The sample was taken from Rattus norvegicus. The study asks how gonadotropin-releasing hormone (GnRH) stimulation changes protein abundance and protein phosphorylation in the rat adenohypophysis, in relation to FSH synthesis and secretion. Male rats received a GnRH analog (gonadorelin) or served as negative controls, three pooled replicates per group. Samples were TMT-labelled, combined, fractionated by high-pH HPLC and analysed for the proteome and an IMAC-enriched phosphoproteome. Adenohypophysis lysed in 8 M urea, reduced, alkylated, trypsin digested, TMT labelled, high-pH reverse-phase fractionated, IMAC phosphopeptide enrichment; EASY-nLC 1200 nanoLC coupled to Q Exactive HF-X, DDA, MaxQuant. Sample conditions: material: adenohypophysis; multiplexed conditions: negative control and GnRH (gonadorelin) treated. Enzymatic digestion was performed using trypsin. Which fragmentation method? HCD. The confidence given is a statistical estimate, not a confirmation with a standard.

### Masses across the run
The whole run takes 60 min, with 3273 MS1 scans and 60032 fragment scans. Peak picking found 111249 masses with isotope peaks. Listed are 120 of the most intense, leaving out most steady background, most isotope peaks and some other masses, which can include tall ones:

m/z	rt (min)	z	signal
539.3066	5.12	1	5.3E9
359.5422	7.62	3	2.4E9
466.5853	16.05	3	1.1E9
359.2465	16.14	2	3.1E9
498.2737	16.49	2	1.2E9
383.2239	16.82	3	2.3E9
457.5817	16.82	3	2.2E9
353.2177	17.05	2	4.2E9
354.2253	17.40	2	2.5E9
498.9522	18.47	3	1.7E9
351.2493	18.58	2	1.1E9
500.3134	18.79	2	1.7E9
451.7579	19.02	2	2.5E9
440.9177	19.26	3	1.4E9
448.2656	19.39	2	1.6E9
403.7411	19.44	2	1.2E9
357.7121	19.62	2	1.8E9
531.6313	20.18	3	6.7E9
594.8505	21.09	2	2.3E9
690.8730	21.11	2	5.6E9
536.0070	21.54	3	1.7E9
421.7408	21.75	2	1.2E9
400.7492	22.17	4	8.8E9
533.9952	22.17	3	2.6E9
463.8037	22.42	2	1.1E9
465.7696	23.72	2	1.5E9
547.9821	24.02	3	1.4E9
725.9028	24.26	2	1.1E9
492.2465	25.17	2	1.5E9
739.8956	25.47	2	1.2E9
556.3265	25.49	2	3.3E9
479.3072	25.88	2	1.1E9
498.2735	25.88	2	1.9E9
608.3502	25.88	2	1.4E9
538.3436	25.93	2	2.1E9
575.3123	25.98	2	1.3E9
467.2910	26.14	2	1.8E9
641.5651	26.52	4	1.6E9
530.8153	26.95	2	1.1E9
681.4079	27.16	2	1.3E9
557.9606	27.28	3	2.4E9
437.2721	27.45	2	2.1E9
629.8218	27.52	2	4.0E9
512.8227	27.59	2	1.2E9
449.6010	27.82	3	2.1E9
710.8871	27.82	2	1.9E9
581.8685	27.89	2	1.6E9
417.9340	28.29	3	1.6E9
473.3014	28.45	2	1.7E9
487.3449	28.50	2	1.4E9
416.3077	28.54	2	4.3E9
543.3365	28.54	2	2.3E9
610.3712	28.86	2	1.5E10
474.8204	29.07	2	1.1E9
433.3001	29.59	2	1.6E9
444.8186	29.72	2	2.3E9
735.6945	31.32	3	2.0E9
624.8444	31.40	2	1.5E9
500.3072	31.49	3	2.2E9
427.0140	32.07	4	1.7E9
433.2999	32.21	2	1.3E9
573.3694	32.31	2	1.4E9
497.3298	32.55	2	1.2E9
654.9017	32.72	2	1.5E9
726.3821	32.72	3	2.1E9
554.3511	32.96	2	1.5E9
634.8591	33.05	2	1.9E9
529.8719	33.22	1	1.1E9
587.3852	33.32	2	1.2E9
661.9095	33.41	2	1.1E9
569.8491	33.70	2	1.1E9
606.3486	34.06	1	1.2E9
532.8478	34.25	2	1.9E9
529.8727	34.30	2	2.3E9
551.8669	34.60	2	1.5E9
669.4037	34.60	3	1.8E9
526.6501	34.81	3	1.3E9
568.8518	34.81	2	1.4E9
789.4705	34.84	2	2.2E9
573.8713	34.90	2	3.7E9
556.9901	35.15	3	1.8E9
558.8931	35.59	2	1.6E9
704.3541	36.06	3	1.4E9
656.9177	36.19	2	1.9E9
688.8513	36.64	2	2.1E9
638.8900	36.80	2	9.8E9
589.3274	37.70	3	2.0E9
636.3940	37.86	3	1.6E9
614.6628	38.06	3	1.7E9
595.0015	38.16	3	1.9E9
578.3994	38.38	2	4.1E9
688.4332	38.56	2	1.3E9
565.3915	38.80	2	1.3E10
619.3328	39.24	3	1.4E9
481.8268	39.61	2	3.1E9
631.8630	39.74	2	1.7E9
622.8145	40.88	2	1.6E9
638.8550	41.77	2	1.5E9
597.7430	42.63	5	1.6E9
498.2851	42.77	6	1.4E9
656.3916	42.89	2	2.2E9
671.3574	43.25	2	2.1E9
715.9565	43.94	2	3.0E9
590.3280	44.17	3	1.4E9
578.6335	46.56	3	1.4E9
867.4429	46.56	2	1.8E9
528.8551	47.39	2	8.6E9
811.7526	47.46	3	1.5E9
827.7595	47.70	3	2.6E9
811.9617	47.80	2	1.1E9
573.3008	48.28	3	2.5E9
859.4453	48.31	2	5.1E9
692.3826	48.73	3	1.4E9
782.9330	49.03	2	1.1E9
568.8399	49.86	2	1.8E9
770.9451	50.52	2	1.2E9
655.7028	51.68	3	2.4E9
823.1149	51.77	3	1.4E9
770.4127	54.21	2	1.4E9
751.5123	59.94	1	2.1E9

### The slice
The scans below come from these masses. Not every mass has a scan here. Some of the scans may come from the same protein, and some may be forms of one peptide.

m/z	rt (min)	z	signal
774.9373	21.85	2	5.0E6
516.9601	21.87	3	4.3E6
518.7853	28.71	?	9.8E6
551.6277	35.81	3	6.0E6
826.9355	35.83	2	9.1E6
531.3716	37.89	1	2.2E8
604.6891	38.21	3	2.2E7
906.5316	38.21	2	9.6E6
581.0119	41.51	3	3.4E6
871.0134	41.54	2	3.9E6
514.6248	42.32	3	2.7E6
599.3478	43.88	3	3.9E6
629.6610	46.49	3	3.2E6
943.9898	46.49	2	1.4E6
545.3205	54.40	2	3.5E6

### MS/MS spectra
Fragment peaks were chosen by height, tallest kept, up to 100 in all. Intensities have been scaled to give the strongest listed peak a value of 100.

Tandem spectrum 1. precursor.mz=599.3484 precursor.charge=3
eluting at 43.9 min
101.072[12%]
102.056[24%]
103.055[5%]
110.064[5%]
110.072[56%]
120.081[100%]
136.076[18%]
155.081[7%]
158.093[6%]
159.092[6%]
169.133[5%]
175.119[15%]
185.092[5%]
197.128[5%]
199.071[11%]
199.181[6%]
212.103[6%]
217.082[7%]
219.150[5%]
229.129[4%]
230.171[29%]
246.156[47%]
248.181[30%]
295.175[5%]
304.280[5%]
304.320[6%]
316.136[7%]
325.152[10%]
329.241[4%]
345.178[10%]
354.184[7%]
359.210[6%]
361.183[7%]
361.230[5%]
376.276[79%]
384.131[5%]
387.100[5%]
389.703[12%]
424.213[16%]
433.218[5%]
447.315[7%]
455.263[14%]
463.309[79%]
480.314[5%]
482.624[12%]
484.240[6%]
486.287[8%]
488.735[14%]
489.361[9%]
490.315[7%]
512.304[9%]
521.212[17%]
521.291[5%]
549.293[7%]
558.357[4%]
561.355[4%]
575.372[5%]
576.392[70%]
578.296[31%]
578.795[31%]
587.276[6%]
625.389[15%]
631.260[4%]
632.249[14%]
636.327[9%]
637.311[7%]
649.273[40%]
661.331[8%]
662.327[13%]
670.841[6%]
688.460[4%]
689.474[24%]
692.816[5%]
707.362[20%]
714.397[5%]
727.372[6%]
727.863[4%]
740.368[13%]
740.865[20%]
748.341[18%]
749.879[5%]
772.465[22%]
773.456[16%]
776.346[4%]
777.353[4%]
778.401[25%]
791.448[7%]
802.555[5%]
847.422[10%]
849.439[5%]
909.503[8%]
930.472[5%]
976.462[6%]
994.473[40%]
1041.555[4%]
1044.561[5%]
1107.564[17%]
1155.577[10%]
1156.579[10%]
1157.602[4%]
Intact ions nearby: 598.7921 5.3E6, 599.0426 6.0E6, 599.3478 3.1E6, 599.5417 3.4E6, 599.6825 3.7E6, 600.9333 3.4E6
Fragment annotation:
ion	m/z
y1 +K[TMT6plex]	376.276
y2 +S	463.309
y3 +L	576.392
y4 +I	689.474
y5 +L	802.555
b3 +[TMT6plex]-M[Oxidation]TA	549.293
b4 +S	636.327
b5 +A	707.362
b6 +A	778.401
b8 +SE	994.473
b9 +L	1107.564
b6-CH4SO	714.397
b7-H2O	847.422
b8-CH4SO	930.472
b8-H2O	976.462
a3	521.291
E immonium	102.056
tag ion	230.171
Sequences that fit: {"[TMT6plex]-M[Oxidation]TASAASELILSK[TMT6plex]": 0.99}
Looks chimeric with: [TMT6plex]-GPQLFHMDPSGTFVQC[Carbamidomethyl]DAR (4+), giving y1 175.119, y2 246.156, y3 361.183, b3 512.304, y4 521.212, b4 625.389, y5 649.273, y6 748.341, b8 1155.577

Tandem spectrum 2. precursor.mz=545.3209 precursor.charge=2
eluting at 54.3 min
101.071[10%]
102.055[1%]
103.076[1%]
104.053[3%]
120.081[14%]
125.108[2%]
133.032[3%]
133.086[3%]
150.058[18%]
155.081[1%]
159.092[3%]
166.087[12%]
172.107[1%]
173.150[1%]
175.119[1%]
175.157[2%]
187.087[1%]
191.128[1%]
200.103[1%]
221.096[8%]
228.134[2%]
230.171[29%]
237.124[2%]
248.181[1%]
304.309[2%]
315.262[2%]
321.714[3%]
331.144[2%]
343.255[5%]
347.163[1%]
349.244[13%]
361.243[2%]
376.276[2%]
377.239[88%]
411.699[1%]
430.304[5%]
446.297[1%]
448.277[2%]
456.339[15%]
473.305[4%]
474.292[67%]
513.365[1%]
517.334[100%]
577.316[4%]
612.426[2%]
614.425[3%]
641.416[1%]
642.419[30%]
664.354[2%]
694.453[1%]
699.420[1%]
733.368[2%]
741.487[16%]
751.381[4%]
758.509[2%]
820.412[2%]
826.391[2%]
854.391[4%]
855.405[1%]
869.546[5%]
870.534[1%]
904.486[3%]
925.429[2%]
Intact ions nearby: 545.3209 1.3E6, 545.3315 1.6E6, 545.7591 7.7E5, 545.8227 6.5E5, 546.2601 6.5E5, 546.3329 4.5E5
Fragment annotation:
ion	m/z
y1 +M	150.058
y2 +A	221.096
b1 +[TMT6plex]-I	343.255
b2 +L	456.339
b3 +W	642.419
b4 +V	741.487
b5 +Q	869.546
y3-H2O	331.144
a1	315.262
a3	614.425
Q immonium	101.071
M immonium	104.053
W immonium	159.092
tag ion	230.171
Sequences that fit: {"[TMT6plex]-ILWVQAM": 0.99}

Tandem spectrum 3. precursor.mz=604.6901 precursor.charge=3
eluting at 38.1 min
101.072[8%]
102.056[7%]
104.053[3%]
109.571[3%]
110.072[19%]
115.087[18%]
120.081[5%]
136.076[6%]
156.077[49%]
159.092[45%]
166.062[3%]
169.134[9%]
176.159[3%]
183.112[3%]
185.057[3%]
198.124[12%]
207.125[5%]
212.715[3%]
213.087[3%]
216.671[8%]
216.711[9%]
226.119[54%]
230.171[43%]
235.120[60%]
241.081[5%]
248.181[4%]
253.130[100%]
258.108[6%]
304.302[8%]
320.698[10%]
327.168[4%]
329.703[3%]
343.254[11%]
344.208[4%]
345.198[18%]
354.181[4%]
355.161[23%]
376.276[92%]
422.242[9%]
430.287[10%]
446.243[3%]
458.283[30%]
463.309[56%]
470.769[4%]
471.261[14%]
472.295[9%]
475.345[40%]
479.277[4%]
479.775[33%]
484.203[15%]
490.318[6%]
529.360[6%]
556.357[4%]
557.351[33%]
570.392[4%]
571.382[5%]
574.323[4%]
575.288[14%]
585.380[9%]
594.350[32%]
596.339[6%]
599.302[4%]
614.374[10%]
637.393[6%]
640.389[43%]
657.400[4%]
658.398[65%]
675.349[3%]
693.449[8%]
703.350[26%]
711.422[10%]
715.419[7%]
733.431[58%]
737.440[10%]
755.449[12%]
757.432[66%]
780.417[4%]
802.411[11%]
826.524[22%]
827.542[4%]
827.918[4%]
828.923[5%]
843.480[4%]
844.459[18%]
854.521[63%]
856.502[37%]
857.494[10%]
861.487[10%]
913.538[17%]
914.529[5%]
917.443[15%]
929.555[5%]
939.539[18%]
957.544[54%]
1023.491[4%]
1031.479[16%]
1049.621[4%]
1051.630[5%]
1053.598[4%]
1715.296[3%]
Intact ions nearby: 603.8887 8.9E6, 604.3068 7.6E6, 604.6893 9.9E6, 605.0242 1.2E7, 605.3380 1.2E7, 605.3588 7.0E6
Fragment annotation:
ion	m/z
y1 +K[TMT6plex]	376.276
y2 +V	475.345
y4 +EE	733.431
y5 +Q	861.487
y6 2+ +P	479.775
b1 +[TMT6plex]-D	345.198
b2 +I	458.283
b3 +V	557.351
b4 +T	658.398
b5 +P	755.449
b6 +V	854.521
y4-H2O	715.419
y5-H2O	843.480
y5-NH3	844.459
y5-H2O 2+	422.242
y6-H2O 2+	470.769
y6-NH3 2+	471.261
b4-H2O	640.389
b5-H2O	737.440
a2	430.287
a3	529.360
a6	826.524
PQE internal	355.161
PQEE internal	484.203
Q immonium	101.072
E immonium	102.056
tag ion	230.171
Sequences that fit: {"[TMT6plex]-DIVTPVPQEEVK[TMT6plex]": 0.99}

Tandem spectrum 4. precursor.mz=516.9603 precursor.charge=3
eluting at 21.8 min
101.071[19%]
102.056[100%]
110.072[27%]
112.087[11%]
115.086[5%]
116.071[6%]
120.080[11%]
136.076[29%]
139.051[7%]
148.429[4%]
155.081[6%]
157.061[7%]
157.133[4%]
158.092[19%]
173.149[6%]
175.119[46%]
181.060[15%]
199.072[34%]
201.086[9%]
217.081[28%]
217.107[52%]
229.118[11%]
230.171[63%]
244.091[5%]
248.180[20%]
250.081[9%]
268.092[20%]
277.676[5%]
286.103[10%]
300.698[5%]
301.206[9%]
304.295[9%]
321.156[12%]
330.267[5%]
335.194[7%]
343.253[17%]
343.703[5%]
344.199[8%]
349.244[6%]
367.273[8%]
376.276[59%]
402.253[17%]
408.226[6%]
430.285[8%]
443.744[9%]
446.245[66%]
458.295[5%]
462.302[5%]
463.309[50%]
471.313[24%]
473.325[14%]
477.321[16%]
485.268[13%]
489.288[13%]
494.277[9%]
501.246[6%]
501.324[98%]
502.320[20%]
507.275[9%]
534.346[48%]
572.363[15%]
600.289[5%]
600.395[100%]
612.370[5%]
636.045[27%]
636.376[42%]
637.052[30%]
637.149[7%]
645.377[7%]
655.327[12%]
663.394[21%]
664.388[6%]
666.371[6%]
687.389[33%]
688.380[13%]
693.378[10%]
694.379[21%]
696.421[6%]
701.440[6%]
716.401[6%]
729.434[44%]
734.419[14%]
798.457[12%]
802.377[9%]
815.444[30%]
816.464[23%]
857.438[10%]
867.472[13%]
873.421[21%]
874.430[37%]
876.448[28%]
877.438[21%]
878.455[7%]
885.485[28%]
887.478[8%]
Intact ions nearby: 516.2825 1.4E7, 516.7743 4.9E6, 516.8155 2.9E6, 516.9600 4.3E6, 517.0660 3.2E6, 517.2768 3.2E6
Fragment annotation:
ion	m/z
y1 +K[TMT6plex]	376.276
y2 +S	463.309
y3 +A	534.346
y4 +E	663.394
y5 +A	734.419
b1 +[TMT6plex]-L	343.253
b2 +Q	471.313
b3 +T	572.363
b4 +D	687.389
b5 +Q	815.444
y4-H2O	645.377
Q immonium	101.071
E immonium	102.056
tag ion	230.171
Sequences that fit: {"[TMT6plex]-LQTDQAEASK[TMT6plex]": 0.99}

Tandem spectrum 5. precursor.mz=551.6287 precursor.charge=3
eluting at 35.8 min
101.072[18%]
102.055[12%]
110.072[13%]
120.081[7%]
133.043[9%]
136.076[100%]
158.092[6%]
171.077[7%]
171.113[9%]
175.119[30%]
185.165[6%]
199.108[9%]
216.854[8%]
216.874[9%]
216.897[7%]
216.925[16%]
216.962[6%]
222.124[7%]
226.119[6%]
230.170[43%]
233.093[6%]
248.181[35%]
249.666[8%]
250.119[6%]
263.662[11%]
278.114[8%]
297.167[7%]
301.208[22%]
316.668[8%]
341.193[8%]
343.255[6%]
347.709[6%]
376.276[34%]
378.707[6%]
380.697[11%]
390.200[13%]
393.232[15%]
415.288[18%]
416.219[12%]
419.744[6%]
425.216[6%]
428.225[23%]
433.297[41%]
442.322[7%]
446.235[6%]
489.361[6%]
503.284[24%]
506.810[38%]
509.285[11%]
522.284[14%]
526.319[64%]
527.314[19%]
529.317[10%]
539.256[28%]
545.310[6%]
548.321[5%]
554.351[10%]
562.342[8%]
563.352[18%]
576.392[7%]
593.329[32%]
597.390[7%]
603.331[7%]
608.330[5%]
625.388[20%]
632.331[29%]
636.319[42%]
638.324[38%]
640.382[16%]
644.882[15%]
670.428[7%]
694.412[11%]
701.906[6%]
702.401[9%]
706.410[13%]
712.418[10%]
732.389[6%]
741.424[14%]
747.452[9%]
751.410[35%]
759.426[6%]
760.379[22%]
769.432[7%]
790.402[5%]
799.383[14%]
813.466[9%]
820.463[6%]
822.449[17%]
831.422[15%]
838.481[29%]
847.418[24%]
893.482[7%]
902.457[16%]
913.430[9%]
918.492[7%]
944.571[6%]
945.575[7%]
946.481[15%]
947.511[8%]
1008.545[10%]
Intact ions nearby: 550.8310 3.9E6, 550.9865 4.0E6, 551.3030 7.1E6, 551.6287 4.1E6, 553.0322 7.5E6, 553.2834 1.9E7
Fragment annotation:
ion	m/z
y1 +R	175.119
y3 +YS	425.216
y4 +N	539.256
y5 +V	638.324
y6 +L	751.410
y7 +A	822.449
y8 +A	893.482
b1 +[TMT6plex]-C[Carbamidomethyl]	390.200
b2 +L	503.284
b3 +E	632.331
b4 +Q	760.379
b5 +A	831.422
b6 +A	902.457
y1-NH3	158.092
a4	732.389
Q immonium	101.072
E immonium	102.055
C(cam) immonium	133.043
Y immonium	136.076
tag ion	230.170
Sequences that fit: {"[TMT6plex]-C[Carbamidomethyl]LEQAALVNYSR": 0.99}

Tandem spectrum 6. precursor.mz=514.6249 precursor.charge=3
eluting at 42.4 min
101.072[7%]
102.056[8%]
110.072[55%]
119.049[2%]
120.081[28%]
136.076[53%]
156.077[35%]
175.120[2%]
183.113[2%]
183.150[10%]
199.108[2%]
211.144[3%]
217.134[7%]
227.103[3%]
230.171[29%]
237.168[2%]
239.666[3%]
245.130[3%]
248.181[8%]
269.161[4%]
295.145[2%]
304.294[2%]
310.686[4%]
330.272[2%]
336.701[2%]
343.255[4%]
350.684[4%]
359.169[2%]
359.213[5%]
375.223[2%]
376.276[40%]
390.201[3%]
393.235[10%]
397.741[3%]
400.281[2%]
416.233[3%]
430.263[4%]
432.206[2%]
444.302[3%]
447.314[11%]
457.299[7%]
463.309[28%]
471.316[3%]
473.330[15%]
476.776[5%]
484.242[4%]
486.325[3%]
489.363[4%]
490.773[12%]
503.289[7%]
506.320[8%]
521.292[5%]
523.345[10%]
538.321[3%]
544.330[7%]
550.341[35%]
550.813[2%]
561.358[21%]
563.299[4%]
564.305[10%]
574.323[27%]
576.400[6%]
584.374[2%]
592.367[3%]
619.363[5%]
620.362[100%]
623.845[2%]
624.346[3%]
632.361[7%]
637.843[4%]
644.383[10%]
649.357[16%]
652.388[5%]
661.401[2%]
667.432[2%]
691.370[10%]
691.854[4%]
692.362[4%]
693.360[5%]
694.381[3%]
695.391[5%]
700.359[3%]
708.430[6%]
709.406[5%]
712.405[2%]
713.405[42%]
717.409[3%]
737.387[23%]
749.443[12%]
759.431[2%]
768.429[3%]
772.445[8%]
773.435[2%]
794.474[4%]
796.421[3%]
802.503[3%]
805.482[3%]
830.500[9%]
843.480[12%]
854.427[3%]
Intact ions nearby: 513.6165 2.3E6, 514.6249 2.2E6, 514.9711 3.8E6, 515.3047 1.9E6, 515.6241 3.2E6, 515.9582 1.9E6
Fragment annotation:
ion	m/z
y1 +K[TMT6plex]	376.276
y2 +A	447.314
y3 +N	561.358
y4 +F	708.430
y5 +P	805.482
b1 +[TMT6plex]-C[Carbamidomethyl]	390.201
b2 +I	503.289
b3 +A	574.323
b4 +Y	737.387
y3-NH3	544.330
F immonium	120.081
Y immonium	136.076
tag ion	230.171
Sequences that fit: {"[TMT6plex]-C[Carbamidomethyl]IAYPFNAK[TMT6plex]": 0.99}

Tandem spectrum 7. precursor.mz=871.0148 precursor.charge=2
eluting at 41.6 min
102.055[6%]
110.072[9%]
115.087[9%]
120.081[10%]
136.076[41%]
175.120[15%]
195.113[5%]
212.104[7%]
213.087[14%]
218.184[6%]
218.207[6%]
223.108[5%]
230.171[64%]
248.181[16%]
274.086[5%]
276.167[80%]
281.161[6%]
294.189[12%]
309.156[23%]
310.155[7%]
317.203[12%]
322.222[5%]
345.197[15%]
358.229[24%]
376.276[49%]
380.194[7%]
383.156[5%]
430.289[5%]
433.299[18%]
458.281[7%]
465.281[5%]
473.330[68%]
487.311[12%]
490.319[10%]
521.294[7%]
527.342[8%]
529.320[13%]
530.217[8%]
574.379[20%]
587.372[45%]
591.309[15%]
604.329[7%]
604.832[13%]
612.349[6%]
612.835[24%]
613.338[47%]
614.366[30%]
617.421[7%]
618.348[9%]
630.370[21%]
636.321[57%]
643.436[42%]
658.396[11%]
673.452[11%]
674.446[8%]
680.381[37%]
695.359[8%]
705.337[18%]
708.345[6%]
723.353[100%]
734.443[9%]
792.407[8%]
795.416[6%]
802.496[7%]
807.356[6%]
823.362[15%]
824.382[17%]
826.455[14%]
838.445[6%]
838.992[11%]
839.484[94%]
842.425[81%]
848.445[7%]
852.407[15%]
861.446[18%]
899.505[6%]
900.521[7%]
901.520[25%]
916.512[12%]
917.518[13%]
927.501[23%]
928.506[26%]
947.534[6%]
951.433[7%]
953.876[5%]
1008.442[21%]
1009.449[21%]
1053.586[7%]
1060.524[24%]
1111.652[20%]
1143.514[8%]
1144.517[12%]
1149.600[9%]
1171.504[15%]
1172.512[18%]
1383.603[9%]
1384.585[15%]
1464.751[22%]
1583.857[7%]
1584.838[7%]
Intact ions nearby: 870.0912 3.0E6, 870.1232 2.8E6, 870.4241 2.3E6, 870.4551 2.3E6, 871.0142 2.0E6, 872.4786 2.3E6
Fragment annotation:
ion	m/z
y1 +K[TMT6plex]	376.276
y6	901.520
y8 +PI	1111.652
b1 +[TMT6plex]-D	345.197
b2 +I	458.281
b3 +A	529.320
b4 +T	630.370
b4-H2O	612.349
a1	317.203
a2	430.289
E immonium	102.055
tag ion	230.171
Sequences that fit: {"[TMT6plex]-DIATPIPAEEVK[TMT6plex]": 0.90}

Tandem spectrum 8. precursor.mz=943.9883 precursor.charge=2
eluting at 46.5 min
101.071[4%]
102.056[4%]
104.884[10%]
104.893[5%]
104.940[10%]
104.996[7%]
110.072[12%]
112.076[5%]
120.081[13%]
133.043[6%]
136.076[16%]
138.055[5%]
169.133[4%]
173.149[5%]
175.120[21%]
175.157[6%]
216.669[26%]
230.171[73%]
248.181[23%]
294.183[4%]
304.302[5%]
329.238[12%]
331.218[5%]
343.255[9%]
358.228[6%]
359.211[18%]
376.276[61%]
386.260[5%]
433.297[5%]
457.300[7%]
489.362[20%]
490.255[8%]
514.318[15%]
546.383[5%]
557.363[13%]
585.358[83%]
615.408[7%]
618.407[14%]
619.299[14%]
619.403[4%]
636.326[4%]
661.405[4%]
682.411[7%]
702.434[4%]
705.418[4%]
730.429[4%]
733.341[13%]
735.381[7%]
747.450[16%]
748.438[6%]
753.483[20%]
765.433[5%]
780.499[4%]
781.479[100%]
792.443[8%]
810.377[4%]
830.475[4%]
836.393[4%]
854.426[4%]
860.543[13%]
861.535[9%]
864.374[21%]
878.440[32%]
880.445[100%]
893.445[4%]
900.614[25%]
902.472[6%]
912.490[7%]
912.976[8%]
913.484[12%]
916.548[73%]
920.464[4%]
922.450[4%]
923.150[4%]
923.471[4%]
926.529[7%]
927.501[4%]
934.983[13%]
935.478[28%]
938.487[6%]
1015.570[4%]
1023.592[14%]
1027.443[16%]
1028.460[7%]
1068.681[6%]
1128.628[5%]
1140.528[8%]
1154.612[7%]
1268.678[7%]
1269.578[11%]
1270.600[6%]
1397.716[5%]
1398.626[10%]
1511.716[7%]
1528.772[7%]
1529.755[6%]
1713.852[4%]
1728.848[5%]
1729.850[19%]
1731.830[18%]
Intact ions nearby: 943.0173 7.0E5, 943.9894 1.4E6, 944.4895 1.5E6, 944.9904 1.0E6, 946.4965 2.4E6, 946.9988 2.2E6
Fragment annotation:
ion	m/z
y1 +K[TMT6plex]	376.276
y2 +L	489.362
y3 +E	618.407
y4 +E	747.450
y5 +I	860.543
y6 +Y	1023.592
y7 +M	1154.612
y8 +N	1268.678
y9 +E	1397.716
y10 +M	1528.772
b1 +[TMT6plex]-E	359.211
b2 +M	490.255
b3 +E	619.299
b4 +N	733.341
b5 +M	864.374
b6 +Y	1027.443
b7 +I	1140.528
b8 +E	1269.578
b9 +E	1398.626
b10 +L	1511.716
y4-NH3	730.429
a1	331.218
a5	836.393
precursor-H2O 2+	934.983
precursor-NH3 2+	935.478
E immonium	102.056
Y immonium	136.076
tag ion	230.171
Sequences that fit: {"[TMT6plex]-EMENMYIEELK[TMT6plex]": 0.99}

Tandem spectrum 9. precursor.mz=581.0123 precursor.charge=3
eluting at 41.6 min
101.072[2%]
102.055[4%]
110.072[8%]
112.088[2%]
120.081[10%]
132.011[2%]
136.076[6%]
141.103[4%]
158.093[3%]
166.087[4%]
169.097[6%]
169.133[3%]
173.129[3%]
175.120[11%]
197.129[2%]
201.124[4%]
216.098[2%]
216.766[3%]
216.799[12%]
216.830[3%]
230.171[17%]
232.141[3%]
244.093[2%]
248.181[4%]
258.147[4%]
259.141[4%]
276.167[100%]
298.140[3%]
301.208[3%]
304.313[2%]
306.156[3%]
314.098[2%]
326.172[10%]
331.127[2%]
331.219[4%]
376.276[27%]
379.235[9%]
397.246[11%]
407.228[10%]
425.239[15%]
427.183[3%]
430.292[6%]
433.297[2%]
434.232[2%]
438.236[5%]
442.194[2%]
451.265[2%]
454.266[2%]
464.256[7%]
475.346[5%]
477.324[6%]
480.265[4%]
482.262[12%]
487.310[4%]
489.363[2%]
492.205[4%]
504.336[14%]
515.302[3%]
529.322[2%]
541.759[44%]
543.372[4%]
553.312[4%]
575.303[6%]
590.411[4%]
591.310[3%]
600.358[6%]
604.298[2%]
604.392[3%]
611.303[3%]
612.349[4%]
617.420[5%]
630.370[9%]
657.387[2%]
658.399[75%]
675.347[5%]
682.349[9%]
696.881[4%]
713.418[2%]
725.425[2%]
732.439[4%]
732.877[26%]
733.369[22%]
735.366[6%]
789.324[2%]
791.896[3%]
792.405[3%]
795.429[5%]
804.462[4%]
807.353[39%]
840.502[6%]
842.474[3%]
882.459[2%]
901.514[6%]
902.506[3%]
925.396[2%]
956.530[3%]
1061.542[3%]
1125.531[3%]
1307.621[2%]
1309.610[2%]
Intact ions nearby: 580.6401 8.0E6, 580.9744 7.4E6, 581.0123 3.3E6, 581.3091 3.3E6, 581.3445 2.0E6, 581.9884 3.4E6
Same neutral mass as scan 7, at another charge and at about the same time. Shared peaks include that scan's b3, b4, y1 and y6.
Fragment annotation:
ion	m/z
y1 +K[TMT6plex]	376.276
y2 +V	475.346
y3 +E	604.392
y5 +AE	804.462
y6 +P	901.514
y6 2+	451.265
b3 +[TMT6plex]-DIA	529.322
b4 +T	630.370
b6 +PI	840.502
b4-H2O	612.349
a2	430.292
E immonium	102.055
tag ion	230.171
Sequences that fit: {"[TMT6plex]-DIATPIPAEEVK[TMT6plex]": 0.90}

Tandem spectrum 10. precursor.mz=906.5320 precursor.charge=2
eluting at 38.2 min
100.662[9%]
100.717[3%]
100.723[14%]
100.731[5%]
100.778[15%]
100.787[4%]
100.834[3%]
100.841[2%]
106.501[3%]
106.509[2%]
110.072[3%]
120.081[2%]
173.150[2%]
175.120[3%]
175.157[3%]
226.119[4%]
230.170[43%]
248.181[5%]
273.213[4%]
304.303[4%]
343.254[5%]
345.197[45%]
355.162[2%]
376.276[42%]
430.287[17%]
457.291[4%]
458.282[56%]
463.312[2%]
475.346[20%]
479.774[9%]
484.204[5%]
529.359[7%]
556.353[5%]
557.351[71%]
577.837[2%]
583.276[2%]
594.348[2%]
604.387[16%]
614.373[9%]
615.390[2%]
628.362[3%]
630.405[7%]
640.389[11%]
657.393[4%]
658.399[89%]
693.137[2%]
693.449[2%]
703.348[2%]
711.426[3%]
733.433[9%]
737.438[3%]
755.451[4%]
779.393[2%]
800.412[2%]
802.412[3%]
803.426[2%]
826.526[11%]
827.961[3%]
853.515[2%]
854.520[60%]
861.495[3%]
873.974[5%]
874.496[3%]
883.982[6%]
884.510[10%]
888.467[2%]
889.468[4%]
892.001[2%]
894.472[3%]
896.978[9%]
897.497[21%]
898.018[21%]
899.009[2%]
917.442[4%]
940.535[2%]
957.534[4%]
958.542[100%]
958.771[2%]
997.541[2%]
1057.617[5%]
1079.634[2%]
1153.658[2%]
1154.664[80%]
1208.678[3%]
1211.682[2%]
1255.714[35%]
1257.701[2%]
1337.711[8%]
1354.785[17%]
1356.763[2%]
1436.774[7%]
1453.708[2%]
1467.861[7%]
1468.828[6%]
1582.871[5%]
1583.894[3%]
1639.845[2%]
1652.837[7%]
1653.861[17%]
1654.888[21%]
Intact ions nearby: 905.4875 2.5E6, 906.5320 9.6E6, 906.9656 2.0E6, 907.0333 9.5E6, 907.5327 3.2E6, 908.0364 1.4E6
Same neutral mass as scan 3, in a different charge state and at about the same time. The peaks in common include that scan's b4, b5, b6, y1, y2, y4, y5 and y6 2+.
Fragment annotation:
ion	m/z
y1 +K[TMT6plex]	376.276
y2 +V	475.346
y3 +E	604.387
y4 +E	733.433
y5 +Q	861.495
y6 +P	958.542
y6 2+	479.774
y7 +V	1057.617
y8 +P	1154.664
y8 2+	577.837
y9 +T	1255.714
y9 2+	628.362
y10 +V	1354.785
y11 +I	1467.861
b1 +[TMT6plex]-D	345.197
b2 +I	458.282
b3 +V	557.351
b4 +T	658.399
b5 +P	755.451
b6 +V	854.520
b8 +PQ	1079.634
b9 +E	1208.678
b10 +E	1337.711
b11 +V	1436.774
y6-H2O	940.535
b4-H2O	640.389
b5-H2O	737.438
a2	430.287
a3	529.359
a4	630.405
a6	826.526
precursor-NH3 2+	898.018
PQ internal	226.119
PQE internal	355.162
PQEE internal	484.204
PQEEV internal	583.276
tag ion	230.170
Sequences that fit: {"[TMT6plex]-DIVTPVPQEEVK[TMT6plex]": 0.99}
Looks chimeric with: [TMT6plex]-DTEQVDNWMSK[TMT6plex] (2+), giving y2 463.312, y3 594.348, b4 703.348, b5 802.412, y5 894.472, b6 917.442

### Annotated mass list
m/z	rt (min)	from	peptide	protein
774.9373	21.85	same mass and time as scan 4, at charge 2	[TMT6plex]-LQTDQAEASK[TMT6plex]	Cadps
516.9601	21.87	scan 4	[TMT6plex]-LQTDQAEASK[TMT6plex]	Cadps
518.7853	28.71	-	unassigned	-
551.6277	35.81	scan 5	[TMT6plex]-C[Carbamidomethyl]LEQAALVNYSR	Cadps
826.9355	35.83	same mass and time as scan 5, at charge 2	[TMT6plex]-C[Carbamidomethyl]LEQAALVNYSR	Cadps
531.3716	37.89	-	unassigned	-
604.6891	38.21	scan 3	[TMT6plex]-DIVTPVPQEEVK[TMT6plex]	Cadps
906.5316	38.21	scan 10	[TMT6plex]-DIVTPVPQEEVK[TMT6plex]	Cadps
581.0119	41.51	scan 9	[TMT6plex]-DIATPIPAEEVK[TMT6plex]	a variant or close relative of Cadps
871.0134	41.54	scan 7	[TMT6plex]-DIATPIPAEEVK[TMT6plex]	a variant or close relative of Cadps
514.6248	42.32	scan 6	[TMT6plex]-C[Carbamidomethyl]IAYPFNAK[TMT6plex]	Cadps
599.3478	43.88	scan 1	[TMT6plex]-M[Oxidation]TASAASELILSK[TMT6plex]	Cadps
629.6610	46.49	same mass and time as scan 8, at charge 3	[TMT6plex]-EMENMYIEELK[TMT6plex]	Cadps
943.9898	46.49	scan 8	[TMT6plex]-EMENMYIEELK[TMT6plex]	Cadps
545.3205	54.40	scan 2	[TMT6plex]-ILWVQAM	Cadps

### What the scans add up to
- Scans 1, 2, 3, 4, 5, 6, 7, 8, 9 and 10: 8 peptides of Calcium-dependent secretion activator 1 (Cadps, Q62717) or of its close relatives.